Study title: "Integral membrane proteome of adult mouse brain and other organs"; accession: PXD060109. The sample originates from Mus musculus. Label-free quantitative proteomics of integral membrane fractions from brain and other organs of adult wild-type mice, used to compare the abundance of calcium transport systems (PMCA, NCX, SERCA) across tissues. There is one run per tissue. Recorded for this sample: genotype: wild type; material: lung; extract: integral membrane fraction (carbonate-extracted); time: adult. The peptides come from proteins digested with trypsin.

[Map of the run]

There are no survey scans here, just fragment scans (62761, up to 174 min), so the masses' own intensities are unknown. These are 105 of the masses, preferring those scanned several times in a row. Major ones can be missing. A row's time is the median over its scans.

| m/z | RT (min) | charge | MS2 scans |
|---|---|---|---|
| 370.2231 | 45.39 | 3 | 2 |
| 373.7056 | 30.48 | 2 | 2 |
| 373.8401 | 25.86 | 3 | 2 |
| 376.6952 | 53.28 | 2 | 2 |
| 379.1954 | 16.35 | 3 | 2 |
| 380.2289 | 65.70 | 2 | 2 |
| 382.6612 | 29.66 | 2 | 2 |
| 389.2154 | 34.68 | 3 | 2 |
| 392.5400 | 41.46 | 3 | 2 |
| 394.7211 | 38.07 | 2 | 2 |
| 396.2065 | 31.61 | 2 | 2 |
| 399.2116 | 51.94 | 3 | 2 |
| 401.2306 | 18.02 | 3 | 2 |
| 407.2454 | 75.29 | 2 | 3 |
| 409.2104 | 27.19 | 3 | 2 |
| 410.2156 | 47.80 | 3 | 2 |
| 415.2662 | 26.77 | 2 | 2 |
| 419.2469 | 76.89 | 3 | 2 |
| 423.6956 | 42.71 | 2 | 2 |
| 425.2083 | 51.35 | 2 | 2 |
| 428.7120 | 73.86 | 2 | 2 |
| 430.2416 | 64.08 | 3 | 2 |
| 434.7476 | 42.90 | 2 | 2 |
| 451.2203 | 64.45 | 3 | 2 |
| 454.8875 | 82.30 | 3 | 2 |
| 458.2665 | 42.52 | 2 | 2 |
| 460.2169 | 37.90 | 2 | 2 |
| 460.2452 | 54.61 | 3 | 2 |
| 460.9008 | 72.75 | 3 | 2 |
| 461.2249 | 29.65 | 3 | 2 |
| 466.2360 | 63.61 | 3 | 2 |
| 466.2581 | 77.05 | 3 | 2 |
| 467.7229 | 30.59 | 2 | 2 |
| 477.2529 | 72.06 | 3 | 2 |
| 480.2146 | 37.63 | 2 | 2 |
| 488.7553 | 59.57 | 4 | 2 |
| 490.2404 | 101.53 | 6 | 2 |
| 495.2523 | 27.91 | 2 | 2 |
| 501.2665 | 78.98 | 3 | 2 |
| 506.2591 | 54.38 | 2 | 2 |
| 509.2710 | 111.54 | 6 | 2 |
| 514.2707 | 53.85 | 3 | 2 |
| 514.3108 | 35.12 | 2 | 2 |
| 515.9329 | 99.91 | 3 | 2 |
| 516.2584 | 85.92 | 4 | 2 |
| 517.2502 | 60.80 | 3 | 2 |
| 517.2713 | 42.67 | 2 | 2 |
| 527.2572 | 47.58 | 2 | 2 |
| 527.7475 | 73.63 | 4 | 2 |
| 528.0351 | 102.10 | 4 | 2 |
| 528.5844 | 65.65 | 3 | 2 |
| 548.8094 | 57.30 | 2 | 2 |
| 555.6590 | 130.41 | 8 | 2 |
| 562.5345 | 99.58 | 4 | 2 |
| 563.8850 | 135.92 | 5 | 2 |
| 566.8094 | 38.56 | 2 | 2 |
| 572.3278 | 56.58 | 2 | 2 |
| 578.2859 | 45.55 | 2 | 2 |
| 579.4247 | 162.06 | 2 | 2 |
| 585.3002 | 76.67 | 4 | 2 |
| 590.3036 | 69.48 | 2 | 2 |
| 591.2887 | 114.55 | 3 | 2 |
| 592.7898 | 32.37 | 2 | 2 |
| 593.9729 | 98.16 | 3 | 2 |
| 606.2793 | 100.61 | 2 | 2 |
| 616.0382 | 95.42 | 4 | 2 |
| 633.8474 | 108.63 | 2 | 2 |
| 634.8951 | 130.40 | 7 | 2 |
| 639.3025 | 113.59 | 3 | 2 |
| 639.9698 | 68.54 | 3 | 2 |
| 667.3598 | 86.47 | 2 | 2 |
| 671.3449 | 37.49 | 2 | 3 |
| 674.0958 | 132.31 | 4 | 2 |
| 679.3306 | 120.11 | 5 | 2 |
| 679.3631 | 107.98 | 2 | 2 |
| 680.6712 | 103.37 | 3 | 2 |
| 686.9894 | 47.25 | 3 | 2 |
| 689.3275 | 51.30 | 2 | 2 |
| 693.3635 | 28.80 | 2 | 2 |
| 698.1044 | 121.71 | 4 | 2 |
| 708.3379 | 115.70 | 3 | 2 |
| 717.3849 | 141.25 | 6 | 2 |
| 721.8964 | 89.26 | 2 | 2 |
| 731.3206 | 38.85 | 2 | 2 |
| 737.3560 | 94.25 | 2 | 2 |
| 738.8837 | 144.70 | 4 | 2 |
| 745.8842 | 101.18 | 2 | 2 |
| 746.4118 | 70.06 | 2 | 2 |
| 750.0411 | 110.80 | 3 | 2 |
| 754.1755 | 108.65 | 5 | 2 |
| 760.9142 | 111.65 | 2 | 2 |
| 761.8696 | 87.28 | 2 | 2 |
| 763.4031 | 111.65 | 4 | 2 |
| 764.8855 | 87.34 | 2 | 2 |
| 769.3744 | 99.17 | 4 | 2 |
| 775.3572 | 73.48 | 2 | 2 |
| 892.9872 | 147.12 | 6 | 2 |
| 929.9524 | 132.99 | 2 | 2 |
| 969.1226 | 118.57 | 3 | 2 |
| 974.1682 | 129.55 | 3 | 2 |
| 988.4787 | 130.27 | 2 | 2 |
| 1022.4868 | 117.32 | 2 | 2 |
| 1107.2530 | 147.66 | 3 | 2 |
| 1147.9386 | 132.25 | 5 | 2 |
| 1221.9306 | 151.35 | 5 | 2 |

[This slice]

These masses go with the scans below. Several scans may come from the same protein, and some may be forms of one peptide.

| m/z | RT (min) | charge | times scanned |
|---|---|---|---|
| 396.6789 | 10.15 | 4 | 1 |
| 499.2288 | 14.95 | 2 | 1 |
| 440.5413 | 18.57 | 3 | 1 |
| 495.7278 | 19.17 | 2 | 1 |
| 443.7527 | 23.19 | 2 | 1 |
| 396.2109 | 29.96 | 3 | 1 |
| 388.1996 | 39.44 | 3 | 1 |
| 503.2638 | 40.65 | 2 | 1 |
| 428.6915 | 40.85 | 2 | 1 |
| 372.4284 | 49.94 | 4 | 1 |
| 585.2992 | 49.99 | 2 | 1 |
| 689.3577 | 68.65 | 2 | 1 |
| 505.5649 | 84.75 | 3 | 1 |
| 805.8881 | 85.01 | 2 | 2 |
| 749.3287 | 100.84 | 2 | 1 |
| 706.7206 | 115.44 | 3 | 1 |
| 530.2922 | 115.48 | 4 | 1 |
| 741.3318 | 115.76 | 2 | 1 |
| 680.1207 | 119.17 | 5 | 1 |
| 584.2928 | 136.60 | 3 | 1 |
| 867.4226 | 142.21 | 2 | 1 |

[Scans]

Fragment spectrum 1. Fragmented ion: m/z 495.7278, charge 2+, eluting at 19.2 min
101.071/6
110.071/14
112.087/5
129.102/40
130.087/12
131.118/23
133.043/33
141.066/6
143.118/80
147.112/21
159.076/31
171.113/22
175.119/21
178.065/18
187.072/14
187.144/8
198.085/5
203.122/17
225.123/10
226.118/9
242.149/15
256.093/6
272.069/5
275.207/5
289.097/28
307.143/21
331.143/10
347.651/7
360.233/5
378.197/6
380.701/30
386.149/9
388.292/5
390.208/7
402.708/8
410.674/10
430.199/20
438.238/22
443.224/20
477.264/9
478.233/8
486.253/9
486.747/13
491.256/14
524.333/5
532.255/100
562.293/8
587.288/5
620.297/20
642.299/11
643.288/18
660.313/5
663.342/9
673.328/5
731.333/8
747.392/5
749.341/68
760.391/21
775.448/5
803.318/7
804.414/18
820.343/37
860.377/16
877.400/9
Fragment assignments: 101.07 Q immonium, 129.10 y1-H2O, 130.09 y1-NH3, 133.04 C(cam) immonium, 143.12 a2, 147.11 y1, 171.11 b2, 307.14 y2, 331.14 b3, 386.15 C[Carbamidomethyl]QP internal, 410.67 y6^2, 532.26 y4, 643.29 y5-NH3, 660.31 y5, 803.32 y6-NH3, 820.34 y6
First choice: AVC[Carbamidomethyl]QPQC[Carbamidomethyl]K
Est. probability: 99%

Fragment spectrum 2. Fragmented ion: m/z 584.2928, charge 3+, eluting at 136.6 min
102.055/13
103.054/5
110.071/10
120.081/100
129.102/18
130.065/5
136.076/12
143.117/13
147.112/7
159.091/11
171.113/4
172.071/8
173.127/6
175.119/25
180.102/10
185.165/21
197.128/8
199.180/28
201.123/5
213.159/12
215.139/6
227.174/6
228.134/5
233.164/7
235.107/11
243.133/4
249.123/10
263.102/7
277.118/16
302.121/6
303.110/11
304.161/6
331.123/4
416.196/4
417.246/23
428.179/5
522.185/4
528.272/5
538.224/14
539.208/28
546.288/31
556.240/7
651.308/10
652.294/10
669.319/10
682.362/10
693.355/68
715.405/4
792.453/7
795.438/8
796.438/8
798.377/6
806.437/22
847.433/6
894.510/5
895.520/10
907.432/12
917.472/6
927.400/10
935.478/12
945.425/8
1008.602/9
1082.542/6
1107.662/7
Fragment assignments: 102.06 E immonium, 120.08 F immonium, 175.12 y1, 215.14 EI-CO internal, 243.13 EI internal, 249.12 FE-CO internal, 277.12 FE internal, 304.16 y2, 331.12 TND internal, 417.25 y3, 428.18 PTND internal, 528.27 y4-H2O, 538.22 b5-H2O, 539.21 b5-NH3, 546.29 y4, 556.24 b5, 651.31 b6-H2O, 652.29 b6-NH3, 669.32 b6, 693.36 y5, 798.38 b7-H2O, 806.44 y6, 917.47 y7-H2O, 935.48 y7, 945.43 b8, 1082.54 y8
First choice: QPTNDLFEIFEIER
Est. probability: 99%

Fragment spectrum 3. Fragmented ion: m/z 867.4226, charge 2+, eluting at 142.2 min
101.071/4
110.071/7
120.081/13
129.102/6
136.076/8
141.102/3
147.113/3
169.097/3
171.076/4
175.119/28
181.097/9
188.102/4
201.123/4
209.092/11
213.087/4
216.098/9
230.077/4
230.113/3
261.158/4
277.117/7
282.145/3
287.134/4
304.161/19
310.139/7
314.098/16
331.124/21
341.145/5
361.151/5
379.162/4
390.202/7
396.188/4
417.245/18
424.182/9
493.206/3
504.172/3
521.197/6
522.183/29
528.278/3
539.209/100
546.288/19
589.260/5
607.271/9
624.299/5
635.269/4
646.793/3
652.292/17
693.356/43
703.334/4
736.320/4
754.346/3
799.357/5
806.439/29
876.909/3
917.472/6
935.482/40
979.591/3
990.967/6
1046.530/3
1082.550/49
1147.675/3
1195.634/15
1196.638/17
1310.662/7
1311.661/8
Relative to scan 2, this peptide measures about 17.03 Da lighter. The peaks in common include scan 2's y1, y2, y3, y4, y5, y6, y7 and y8. Moved by the same mass: scan 2's b5 to 539.21, b6 to 652.29.
Fragment assignments: 101.07 Q immonium, 120.08 F immonium, 175.12 y1, 181.10 a2, 188.10 TN-CO internal, 209.09 b2, 216.10 TN internal, 230.08 ND internal, 261.16 LF internal, 277.12 FE internal, 282.15 a3, 287.13 y2-NH3, 304.16 y2, 310.14 b3, 331.12 TND internal, 390.20 LFE internal, 396.19 a4, 417.25 y3, 424.18 b4, 521.20 b5-H2O, 522.18 b5-NH3, 528.28 y4-H2O, 539.21 b5, 546.29 y4, 624.30 a6, 635.27 b6-NH3, 652.29 b6, 693.36 y5, 799.36 b7, 806.44 y6, 917.47 y7-H2O, 935.48 y7, 1082.55 y8, 1195.63 y9, 1196.64 y9+i, 1310.66 y10, 1311.66 y10+i
First choice: [Gln->pyro-Glu]-QPTNDLFEIFEIER
Est. probability: 99%

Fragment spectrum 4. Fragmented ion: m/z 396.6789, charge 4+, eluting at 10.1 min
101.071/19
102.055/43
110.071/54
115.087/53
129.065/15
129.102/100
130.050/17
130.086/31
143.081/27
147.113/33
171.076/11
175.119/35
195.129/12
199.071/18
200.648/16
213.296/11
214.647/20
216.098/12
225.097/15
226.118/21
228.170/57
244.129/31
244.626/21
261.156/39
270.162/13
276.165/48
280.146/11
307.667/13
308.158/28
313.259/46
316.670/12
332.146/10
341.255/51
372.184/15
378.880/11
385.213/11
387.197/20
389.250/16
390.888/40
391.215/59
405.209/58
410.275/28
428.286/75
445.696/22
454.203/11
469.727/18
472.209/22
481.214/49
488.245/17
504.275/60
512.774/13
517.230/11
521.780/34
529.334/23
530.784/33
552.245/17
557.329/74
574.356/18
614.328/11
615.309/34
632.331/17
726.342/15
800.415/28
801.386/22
Fragment assignments: 102.06 E immonium, 110.07 H immonium, 115.09 a2, 143.08 b2, 175.12 y1, 226.12 b3-H2O, 244.13 b3, 276.17 y2, 332.15 HHG internal, 387.20 y3-H2O, 405.21 y3, 472.21 b11-H2O^2, 481.21 b11^2, 488.25 y4-CH4SO, 552.25 y4, 801.39 y9-CH4SO
First choice: AATNSHHGGAGAM[Oxidation]ETR
Est. probability: 90%

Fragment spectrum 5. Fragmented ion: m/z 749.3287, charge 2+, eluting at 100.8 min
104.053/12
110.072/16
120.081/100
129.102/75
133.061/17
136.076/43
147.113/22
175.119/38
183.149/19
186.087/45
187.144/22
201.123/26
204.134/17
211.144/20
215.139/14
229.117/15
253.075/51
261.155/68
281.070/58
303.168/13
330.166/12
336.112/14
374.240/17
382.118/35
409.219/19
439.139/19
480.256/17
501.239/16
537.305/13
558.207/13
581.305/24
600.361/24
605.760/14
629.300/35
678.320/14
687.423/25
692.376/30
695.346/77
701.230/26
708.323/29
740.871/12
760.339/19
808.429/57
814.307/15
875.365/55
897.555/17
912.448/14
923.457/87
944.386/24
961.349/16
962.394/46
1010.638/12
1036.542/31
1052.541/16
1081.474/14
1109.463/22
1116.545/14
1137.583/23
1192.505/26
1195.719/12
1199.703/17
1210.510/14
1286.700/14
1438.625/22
Fragment assignments: 104.05 M immonium, 110.07 H immonium, 120.08 F immonium, 129.10 y1-H2O, 136.08 Y immonium, 147.11 y1, 204.13 y2, 253.08 a2, 261.16 y3, 281.07 b2, 374.24 y4, 382.12 b3, 439.14 b4, 537.31 y5, 701.23 b6, 912.45 y8, 961.35 b8, 1052.54 y10-CH4SO, 1116.55 y10
First choice: C[Pyro-carbamidomethyl]HTGFDLM[Oxidation]YIGGK
Est. probability: 75%

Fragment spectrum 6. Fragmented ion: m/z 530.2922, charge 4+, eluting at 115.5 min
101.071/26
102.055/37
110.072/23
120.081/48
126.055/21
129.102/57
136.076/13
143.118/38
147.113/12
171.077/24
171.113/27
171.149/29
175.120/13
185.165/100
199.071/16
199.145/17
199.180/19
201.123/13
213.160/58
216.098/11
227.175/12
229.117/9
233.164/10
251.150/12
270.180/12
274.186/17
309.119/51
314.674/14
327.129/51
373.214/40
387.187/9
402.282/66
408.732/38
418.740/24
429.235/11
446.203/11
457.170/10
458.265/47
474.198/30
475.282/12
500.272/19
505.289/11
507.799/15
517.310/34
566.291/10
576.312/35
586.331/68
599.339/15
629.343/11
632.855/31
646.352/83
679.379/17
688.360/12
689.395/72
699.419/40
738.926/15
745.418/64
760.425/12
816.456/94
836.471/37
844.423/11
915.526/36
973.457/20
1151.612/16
Fragment assignments: 101.07 Q immonium, 102.06 a1, 120.08 F immonium, 129.10 y1-H2O, 143.12 VA-CO internal, 147.11 y1, 171.11 VA internal, 171.15 VV-CO internal, 199.07 b2-H2O, 199.15 VV internal, 201.12 VE-CO internal, 216.10 SQ internal, 229.12 VE internal, 270.18 VVA internal, 314.67 y5-H2O^2, 327.13 b3-H2O, 373.21 y6^2, 387.19 KEE internal, 402.28 y3, 408.73 y7^2, 458.27 y8^2, 474.20 b4-H2O, 500.27 LKEE internal, 505.29 y13^3, 507.80 y9^2, 517.31 y4, 646.35 y5, 745.42 y6, 816.46 y7, 844.42 b7-H2O, 915.53 y8, 973.46 b8-H2O
First choice: ESQFLKEELVVAVEDVRK
Est. probability: 99%
Further peaks fit a co-eluting peptide: IVLLSDIHLGPTVGR, 3+, precursor 530.65. Ions: 175.12 y1, 213.16 b2, 586.33 y6, 699.42 y7, 836.47 y8, 1151.61 y11

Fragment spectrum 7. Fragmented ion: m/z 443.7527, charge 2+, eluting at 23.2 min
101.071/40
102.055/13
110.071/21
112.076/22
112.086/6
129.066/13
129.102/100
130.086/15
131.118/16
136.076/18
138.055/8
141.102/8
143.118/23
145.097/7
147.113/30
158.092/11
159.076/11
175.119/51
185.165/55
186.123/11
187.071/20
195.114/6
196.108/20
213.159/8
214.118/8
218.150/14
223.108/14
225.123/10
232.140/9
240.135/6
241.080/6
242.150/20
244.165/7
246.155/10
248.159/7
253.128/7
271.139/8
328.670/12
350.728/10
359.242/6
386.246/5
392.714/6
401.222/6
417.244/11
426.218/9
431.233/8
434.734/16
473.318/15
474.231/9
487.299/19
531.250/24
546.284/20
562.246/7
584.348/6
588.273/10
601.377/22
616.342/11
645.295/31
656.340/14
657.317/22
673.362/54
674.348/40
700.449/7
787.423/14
Fragment assignments: 101.07 Q immonium, 102.06 E immonium, 129.10 y1-H2O, 130.09 y1-NH3, 147.11 y1, 185.17 a2, 213.16 b2, 218.15 y2, 271.14 AQA internal, 328.67 y6-H2O^2, 417.24 y4, 546.28 y5, 656.34 y6-H2O, 657.32 y6-NH3, 674.35 y6, 787.42 y7
First choice: VLQEAQAK
Est. probability: 99%

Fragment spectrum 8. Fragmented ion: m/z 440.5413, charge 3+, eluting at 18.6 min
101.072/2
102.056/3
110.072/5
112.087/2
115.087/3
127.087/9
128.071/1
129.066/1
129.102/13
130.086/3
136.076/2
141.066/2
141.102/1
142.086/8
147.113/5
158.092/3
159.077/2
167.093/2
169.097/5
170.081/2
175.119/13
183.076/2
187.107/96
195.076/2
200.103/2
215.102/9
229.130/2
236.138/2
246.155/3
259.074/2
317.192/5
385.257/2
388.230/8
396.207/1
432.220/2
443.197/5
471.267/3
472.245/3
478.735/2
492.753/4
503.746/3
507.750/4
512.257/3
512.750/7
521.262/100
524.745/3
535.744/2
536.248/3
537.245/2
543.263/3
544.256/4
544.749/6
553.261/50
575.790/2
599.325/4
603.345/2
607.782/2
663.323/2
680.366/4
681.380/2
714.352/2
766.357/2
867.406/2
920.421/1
Fragment assignments: 101.07 Q immonium, 112.09 R-NH3 immonium, 158.09 y1-NH3, 175.12 y1, 187.11 a2, 215.10 b2, 229.13 y2-NH3, 246.16 y2, 317.19 y3, 388.23 y4, 443.20 GNRD internal, 471.27 y5-CH4SO, 521.26 y10-CH4SO^2, 544.26 y10-H2O^2, 544.75 y10-NH3^2, 553.26 y10^2, 599.33 y6-CH4SO, 663.32 y6, 714.35 y7-CH4SO
First choice: DVGNRDQM[Oxidation]AAAR
Est. probability: 99%

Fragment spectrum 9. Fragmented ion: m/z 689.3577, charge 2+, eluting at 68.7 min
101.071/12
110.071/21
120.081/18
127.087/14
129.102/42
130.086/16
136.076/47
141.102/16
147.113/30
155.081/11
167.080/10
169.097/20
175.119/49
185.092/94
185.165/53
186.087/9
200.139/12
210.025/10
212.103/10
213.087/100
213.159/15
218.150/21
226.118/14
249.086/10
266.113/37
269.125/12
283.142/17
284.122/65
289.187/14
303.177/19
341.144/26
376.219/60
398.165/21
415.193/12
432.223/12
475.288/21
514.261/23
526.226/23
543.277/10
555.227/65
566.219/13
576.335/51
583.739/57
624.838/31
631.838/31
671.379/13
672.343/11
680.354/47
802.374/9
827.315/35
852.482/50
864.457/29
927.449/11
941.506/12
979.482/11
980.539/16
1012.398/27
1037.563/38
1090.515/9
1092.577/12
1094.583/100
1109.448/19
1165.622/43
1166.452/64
Fragment assignments: 101.07 Q immonium, 129.10 y1-H2O, 130.09 y1-NH3, 136.08 Y immonium, 141.10 PA-CO internal, 147.11 y1, 169.10 PA internal, 185.09 a2, 186.09 GQ internal, 200.14 y2-H2O, 213.09 b2, 218.15 y2, 226.12 PAG internal, 266.11 b3-H2O, 283.14 PAGG internal, 284.12 b3, 289.19 y3, 341.14 b4, 376.22 y4, 398.17 b5, 475.29 y5, 526.23 b6, 576.34 y6, 631.84 y13^2, 680.35 prec-H2O^2, 802.37 b8, 852.48 y8, 980.54 y9, 1037.56 y10, 1094.58 y11, 1165.62 y12
First choice: DPAGGQYLTVSAAK
Est. probability: 90%

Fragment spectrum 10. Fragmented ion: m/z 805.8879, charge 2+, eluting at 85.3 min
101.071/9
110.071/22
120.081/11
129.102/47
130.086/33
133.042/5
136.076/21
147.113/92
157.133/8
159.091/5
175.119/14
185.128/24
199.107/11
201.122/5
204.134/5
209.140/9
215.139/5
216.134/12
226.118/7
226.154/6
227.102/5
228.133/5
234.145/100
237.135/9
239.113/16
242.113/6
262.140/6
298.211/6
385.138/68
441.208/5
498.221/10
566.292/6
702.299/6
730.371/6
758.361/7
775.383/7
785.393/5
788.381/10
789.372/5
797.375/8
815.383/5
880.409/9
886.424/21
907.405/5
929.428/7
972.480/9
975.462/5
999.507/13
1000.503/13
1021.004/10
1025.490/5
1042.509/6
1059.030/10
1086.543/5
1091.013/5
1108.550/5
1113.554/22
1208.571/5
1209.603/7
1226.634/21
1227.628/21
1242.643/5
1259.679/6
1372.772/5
Fragment assignments: 101.07 Q immonium, 110.07 H immonium, 129.10 y1-H2O, 130.09 y1-NH3, 133.04 C(cam) immonium, 136.08 Y immonium, 147.11 y1, 157.13 a2, 185.13 b2, 216.13 y2-H2O, 228.13 LN internal, 234.15 y2, 298.21 b3, 385.14 y3, 498.22 y4, 730.37 a6, 758.36 b6, 797.38 prec-NH3^2, 886.42 b7, 999.51 b8, 1000.50 b8+i, 1113.55 b9, 1209.60 b10-NH3, 1226.63 b10, 1227.63 b10+i
First choice: IALYC[Carbamidomethyl]HQLNIC[Trioxidation]SK
Est. probability: 90%

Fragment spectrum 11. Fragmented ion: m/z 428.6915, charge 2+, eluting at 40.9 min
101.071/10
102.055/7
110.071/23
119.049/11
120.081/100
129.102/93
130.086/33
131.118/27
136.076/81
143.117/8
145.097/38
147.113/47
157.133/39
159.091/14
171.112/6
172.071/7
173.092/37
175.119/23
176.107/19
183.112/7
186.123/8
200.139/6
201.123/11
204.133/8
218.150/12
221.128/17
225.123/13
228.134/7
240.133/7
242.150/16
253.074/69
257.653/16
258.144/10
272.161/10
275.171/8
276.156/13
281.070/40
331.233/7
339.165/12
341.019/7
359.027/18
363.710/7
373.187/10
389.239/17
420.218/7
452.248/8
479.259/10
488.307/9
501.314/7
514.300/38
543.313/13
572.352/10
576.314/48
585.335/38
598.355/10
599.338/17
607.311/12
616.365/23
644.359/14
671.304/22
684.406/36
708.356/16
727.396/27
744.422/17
Fragment assignments: 110.07 H immonium, 120.08 F immonium, 129.10 y1-H2O, 130.09 y1-NH3, 147.11 y1, 186.12 y2-H2O, 204.13 y2, 240.13 y5^2, 253.07 a2, 258.14 y3-NH3, 275.17 y3, 281.07 b2, 373.19 PGFA internal, 479.26 y5, 576.31 y6
First choice: C[Pyro-carbamidomethyl]HPGFAGK
Est. probability: 75%

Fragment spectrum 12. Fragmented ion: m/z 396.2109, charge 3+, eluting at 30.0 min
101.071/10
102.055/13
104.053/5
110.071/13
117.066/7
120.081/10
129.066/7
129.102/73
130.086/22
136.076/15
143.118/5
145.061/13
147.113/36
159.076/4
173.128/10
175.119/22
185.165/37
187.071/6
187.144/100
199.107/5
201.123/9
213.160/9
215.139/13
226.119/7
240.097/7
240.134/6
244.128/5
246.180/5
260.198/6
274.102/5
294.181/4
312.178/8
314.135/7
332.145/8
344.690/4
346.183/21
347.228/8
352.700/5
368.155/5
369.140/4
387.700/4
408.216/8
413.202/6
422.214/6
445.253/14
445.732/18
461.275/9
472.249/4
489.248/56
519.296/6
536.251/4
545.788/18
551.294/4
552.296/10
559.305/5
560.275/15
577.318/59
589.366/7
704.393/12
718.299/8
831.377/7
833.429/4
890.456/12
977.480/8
Fragment assignments: 101.07 a1, 102.06 E immonium, 175.12 y1, 240.10 b2-NH3, 344.69 y6^2, 346.18 y3, 368.16 b3-H2O, 369.14 b3-NH3, 445.25 y4, 560.28 y5
First choice: QQELKDVGNR
Est. probability: 90%

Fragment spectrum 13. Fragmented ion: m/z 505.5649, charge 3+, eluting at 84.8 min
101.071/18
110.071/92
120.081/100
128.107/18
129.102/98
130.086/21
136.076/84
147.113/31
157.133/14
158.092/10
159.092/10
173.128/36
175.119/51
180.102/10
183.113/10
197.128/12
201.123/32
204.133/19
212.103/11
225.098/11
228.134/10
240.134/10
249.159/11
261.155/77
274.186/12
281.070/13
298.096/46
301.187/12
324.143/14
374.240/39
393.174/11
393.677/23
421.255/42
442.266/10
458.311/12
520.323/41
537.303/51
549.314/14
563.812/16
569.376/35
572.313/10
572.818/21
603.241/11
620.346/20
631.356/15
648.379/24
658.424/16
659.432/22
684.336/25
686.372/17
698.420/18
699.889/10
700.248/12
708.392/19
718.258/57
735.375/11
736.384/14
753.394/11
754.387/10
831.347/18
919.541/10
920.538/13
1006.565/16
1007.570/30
Fragment assignments: 110.07 H immonium, 120.08 F immonium, 129.10 y1-H2O, 130.09 y1-NH3, 136.08 Y immonium, 147.11 y1, 204.13 y2, 228.13 IGG internal, 261.16 y3, 298.10 b2, 374.24 y4, 537.30 y5, 603.24 b5, 684.34 y6, 700.25 b6-H2O, 718.26 b6, 831.35 b7
First choice: C[Carbamidomethyl]HTGFDLM[Oxidation]YIGGK
Est. probability: 99%

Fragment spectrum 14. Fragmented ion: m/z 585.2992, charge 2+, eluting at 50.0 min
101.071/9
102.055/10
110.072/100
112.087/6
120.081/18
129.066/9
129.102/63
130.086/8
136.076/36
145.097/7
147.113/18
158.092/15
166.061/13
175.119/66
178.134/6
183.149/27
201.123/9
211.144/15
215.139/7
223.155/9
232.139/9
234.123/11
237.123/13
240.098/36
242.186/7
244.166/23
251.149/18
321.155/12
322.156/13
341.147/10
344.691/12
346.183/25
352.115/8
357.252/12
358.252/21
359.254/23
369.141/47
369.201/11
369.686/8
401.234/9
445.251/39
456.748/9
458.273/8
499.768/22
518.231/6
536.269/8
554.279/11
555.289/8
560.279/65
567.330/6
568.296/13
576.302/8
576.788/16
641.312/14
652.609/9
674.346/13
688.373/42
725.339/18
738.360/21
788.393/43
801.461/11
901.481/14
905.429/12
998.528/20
Compared with scan 12, this peptide measures about 17.03 Da lighter. Shared peaks include scan 12's y1, y3, y4, y5 and y6^2.
Fragment assignments: 101.07 Q immonium, 102.06 E immonium, 112.09 R-NH3 immonium, 158.09 y1-NH3, 175.12 y1, 240.10 b2, 341.15 a3, 344.69 y6^2, 346.18 y3, 352.12 b3-NH3, 369.14 b3, 401.23 y7^2, 445.25 y4, 456.75 y8-H2O^2, 560.28 y5, 576.79 prec-NH3^2, 688.37 y6, 801.46 y7
First choice: [Gln->pyro-Glu]-QQELKDVGNR
Est. probability: 99%
Further peaks fit a co-eluting peptide: LHKDDRDANFHC[Carbamidomethyl]AAHYDLPSGQHGR, 5+, precursor 584.27. Ions: 232.14 y2, 251.15 b2, 369.20 y3, 554.28 y5, 641.31 y6, 738.36 y7

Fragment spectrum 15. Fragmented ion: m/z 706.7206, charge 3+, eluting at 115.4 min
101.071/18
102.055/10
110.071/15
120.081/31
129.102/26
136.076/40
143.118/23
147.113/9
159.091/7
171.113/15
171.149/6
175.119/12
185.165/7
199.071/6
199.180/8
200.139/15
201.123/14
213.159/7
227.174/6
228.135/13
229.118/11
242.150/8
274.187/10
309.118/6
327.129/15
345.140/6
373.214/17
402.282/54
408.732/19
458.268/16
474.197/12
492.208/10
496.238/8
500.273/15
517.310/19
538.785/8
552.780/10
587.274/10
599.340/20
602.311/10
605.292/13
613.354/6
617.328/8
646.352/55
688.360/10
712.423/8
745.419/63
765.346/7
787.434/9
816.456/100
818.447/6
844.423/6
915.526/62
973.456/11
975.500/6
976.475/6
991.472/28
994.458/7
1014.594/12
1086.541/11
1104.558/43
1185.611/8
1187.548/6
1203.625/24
Same neutral mass as scan 6, at another charge and at about the same time. Recurring here: that scan's y4, y5, y6, y6^2, y7, y7^2, y8 and y8^2.
Fragment assignments: 101.07 Q immonium, 102.06 a1, 120.08 F immonium, 129.10 y1-H2O, 143.12 VA-CO internal, 147.11 y1, 171.11 VA internal, 185.17 LV-CO internal, 199.07 b2-H2O, 201.12 VE-CO internal, 213.16 LV internal, 229.12 VE internal, 327.13 b3-H2O, 345.14 b3, 373.21 y6^2, 402.28 y3, 408.73 y7^2, 458.27 y8^2, 474.20 b4-H2O, 492.21 b4, 496.24 b8^2, 500.27 LKEE internal, 517.31 y4, 552.78 b9^2, 602.31 b10^2, 605.29 b5, 646.35 y5, 745.42 y6, 816.46 y7, 844.42 b7-H2O, 915.53 y8, 973.46 b8-H2O, 991.47 b8, 1014.59 y9, 1086.54 b9-H2O, 1104.56 b9, 1185.61 b10-H2O, 1203.63 b10
First choice: ESQFLKEELVVAVEDVRK
Est. probability: 99%

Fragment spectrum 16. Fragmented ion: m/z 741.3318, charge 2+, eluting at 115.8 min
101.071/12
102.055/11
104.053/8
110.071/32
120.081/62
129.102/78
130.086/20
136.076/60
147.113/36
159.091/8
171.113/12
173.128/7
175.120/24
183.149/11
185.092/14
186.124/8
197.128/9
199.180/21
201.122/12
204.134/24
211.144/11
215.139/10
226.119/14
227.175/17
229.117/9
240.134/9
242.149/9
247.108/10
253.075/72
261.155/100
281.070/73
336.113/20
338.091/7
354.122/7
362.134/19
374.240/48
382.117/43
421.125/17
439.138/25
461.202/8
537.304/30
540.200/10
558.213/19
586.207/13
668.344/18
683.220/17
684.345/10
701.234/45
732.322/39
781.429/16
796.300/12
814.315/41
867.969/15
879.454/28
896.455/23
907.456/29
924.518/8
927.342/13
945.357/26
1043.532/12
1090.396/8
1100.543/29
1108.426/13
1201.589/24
Relative to scan 13, the neutral mass is about 33.02 Da lighter. Shared peaks include that scan's y1, y2, y3, y4 and y5.
Fragment assignments: 104.05 M immonium, 110.07 H immonium, 120.08 F immonium, 129.10 y1-H2O, 130.09 y1-NH3, 136.08 Y immonium, 147.11 y1, 171.11 IG internal, 186.12 y2-H2O, 201.12 DL-CO internal, 204.13 y2, 229.12 DL internal, 253.08 a2, 261.16 y3, 281.07 b2, 354.12 a3, 374.24 y4, 382.12 b3, 421.13 b4-H2O, 439.14 b4, 537.30 y5, 558.21 a5, 586.21 b5, 668.34 y6, 683.22 b6-H2O, 701.23 b6, 732.32 prec-H2O^2, 781.43 y7, 796.30 b7-H2O, 814.32 b7, 896.46 y8, 927.34 b8-H2O, 945.36 b8, 1100.54 y10, 1108.43 b9, 1201.59 y11
First choice: C[Pyro-carbamidomethyl]HTGFDLMYIGGK
Est. probability: 75%

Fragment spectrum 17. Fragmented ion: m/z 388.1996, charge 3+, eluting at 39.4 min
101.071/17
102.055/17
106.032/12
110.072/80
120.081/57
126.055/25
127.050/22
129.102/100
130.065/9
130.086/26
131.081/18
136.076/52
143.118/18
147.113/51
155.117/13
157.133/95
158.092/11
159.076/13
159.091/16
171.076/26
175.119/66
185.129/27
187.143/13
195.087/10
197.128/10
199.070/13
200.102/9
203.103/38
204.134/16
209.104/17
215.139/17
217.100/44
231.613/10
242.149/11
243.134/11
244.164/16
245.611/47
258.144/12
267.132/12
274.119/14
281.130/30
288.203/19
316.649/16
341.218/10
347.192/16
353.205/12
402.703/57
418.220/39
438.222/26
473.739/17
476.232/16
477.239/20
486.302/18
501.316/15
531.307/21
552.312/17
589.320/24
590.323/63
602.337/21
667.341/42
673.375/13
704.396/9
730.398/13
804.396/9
Fragment assignments: 110.07 H immonium, 158.09 y1-NH3, 159.09 W immonium, 175.12 y1, 195.09 b2, 200.10 GAA internal, 217.10 b4^2, 245.61 b5^2, 281.13 b6^2, 316.65 b7^2, 418.22 y3, 531.31 y4, 602.34 y5, 673.38 y6, 730.40 y7
First choice: HGTHGAALWGR
Est. probability: 99%

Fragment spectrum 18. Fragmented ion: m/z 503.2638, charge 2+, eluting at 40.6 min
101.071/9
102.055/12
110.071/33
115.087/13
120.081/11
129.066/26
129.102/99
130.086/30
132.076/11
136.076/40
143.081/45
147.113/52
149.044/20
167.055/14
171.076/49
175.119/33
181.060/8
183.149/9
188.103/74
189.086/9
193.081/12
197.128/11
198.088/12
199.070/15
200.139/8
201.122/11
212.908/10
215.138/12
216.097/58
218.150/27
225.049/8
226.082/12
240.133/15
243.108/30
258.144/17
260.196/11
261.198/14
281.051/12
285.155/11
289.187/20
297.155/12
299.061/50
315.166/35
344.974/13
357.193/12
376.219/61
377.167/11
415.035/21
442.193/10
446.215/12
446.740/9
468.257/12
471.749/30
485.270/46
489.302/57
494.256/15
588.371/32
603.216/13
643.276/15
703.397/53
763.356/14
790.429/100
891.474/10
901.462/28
Fragment assignments: 129.10 y1-H2O, 130.09 y1-NH3, 147.11 y1, 188.10 a2, 198.09 b2-H2O, 199.07 b2-NH3, 200.14 y2-H2O, 201.12 y2-NH3, 216.10 b2, 218.15 y2, 289.19 y3, 376.22 y4, 489.30 y5, 494.26 prec-H2O^2, 588.37 y6, 703.40 y7, 790.43 y8, 891.47 y9
First choice: NTSDVISAAK
Est. probability: 99%

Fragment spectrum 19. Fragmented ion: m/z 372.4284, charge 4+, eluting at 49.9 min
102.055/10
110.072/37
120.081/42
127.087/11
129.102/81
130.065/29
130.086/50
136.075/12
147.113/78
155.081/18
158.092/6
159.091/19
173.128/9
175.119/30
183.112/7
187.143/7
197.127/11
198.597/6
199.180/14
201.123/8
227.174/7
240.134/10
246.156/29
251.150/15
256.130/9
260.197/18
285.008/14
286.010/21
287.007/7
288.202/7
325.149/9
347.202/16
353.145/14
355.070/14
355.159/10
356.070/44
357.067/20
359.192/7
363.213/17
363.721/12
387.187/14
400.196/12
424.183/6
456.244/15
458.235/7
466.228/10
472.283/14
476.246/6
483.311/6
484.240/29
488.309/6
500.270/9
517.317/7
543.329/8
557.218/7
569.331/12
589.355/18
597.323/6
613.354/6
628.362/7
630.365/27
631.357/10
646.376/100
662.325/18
Fragment assignments: 102.06 a1, 110.07 H immonium, 158.09 y1-NH3, 159.09 W immonium, 175.12 y1, 240.13 b2-H2O, 246.16 y2, 347.20 y3, 355.16 b3-H2O, 400.20 y6^2, 458.24 y4-H2O, 476.25 y4, 557.22 b5-H2O, 662.33 y5
First choice: EKDSDLHWETAR
Est. probability: 99%

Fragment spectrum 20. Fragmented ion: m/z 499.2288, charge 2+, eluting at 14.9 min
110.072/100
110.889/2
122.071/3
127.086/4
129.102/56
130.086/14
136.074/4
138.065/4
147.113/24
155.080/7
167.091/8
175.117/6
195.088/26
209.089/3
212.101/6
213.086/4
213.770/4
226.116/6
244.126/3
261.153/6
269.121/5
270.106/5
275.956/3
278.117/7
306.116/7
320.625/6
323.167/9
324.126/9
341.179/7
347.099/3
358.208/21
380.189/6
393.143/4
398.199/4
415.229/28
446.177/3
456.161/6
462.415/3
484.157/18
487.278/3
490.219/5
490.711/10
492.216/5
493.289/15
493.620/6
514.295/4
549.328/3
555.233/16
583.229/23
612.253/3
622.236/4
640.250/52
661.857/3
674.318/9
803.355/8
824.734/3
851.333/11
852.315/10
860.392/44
Fragment assignments: 110.07 H immonium, 127.09 GP-CO internal, 129.10 y1-H2O, 130.09 y1-NH3, 147.11 y1, 155.08 GP internal, 167.09 a2, 195.09 b2, 212.10 PN internal, 244.13 y2-NH3, 261.15 y2, 269.12 GPN internal, 306.12 b3-H2O, 320.63 b6^2, 324.13 b3, 341.18 y3-NH3, 347.10 GEC[Carbamidomethyl] internal, 358.21 y3, 398.20 y4-NH3, 415.23 y4, 456.16 a4, 484.16 b4, 490.22 prec-H2O^2, 490.71 prec-NH3^2, 514.30 y5, 555.23 a5, 583.23 b5, 612.25 a6, 622.24 b6-H2O, 640.25 b6, 674.32 y6, 851.33 b8, 860.39 y8
First choice: HGEC[Carbamidomethyl]VGPNK
Est. probability: 99%

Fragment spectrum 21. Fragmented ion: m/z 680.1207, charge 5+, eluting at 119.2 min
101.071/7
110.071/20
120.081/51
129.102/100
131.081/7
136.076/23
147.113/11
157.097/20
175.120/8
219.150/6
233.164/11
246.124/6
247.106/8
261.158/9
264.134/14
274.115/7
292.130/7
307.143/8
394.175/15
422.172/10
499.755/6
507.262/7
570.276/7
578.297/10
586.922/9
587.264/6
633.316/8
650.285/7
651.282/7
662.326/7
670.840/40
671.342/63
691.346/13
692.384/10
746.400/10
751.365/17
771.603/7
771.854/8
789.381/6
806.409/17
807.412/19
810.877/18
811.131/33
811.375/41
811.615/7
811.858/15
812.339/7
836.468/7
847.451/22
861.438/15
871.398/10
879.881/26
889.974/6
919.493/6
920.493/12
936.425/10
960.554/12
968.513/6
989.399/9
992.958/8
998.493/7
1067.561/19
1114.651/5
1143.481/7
Fragment assignments: 110.07 H immonium, 120.08 F immonium, 129.10 a2, 157.10 b2, 175.12 y1, 499.76 y8^2, 586.92 y14^3, 650.29 b13^2, 691.35 y5, 751.37 y19^3, 861.44 y7, 879.88 y14^2, 936.43 y15^2, 992.96 y16^2, 998.49 y8
First choice: GVSADEEVKDDPGILIHSC[Carbamidomethyl]NFDHGLC[Carbamidomethyl]GWIR
Est. probability: 90%
Further peaks fit a co-eluting peptide: QYFLDLALSC[Carbamidomethyl]K, 2+, precursor 679.34. Ions: 147.11 y1, 292.13 b2, 307.14 y2, 394.18 y3, 507.26 y4, 578.30 y5, 806.41 y7, 919.49 y8

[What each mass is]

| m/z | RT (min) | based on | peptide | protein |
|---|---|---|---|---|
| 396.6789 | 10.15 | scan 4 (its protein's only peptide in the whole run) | AATNSHHGGAGAM[Oxidation]ETR | Bad (rests on one peptide) |
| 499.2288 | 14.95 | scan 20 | HGEC[Carbamidomethyl]VGPNK | Npnt |
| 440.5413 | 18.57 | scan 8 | DVGNRDQM[Oxidation]AAAR | Ctnna1 |
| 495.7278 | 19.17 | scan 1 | AVC[Carbamidomethyl]QPQC[Carbamidomethyl]K | a variant or close relative of Npnt |
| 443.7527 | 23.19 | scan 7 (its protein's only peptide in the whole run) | VLQEAQAK | Tm6sf1 (rests on one peptide) |
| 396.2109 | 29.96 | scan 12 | QQELKDVGNR | Ctnna1 |
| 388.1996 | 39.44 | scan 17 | HGTHGAALWGR | Npnt |
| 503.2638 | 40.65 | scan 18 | NTSDVISAAK | Ctnna1 |
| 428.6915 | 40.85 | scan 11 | C[Pyro-carbamidomethyl]HPGFAGK (uncertain) | Npnt, if the peptide is right |
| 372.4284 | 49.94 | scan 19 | EKDSDLHWETAR | Npnt |
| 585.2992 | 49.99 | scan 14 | [Gln->pyro-Glu]-QQELKDVGNR | Ctnna1 |
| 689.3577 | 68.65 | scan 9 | DPAGGQYLTVSAAK | Npnt |
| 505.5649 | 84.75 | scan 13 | C[Carbamidomethyl]HTGFDLM[Oxidation]YIGGK | Npnt |
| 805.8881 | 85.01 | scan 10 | IALYC[Carbamidomethyl]HQLNIC[Trioxidation]SK | Ctnna1 (or a close relative) |
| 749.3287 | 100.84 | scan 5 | C[Pyro-carbamidomethyl]HTGFDLM[Oxidation]YIGGK (uncertain) | Npnt, if the peptide is right |
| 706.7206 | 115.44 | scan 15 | ESQFLKEELVVAVEDVRK | Ctnna1 |
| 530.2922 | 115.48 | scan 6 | ESQFLKEELVVAVEDVRK | Ctnna1 |
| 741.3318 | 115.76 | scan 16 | C[Pyro-carbamidomethyl]HTGFDLMYIGGK (uncertain) | Npnt, if the peptide is right |
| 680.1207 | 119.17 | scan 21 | GVSADEEVKDDPGILIHSC[Carbamidomethyl]NFDHGLC[Carbamidomethyl]GWIR | Npnt |
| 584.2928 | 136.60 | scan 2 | QPTNDLFEIFEIER | Npnt |
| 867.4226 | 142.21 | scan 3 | [Gln->pyro-Glu]-QPTNDLFEIFEIER | Npnt |

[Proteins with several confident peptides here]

- Scans 1, 2, 3, 9, 13, 17, 19, 20 and 21: 8 peptides of Nephronectin (Npnt, Q91V88) or of its close relatives. Scans 5, 11 and 16 may belong here too.
- Scans 6, 8, 10, 12, 14, 15 and 18: 5 peptides of Catenin alpha-1 (Ctnna1, P26231). These scans cover residues 82-99, 195-211, 738-747 and 783-795 of its 906 residues. 1 of the peptides could also come from a close relative.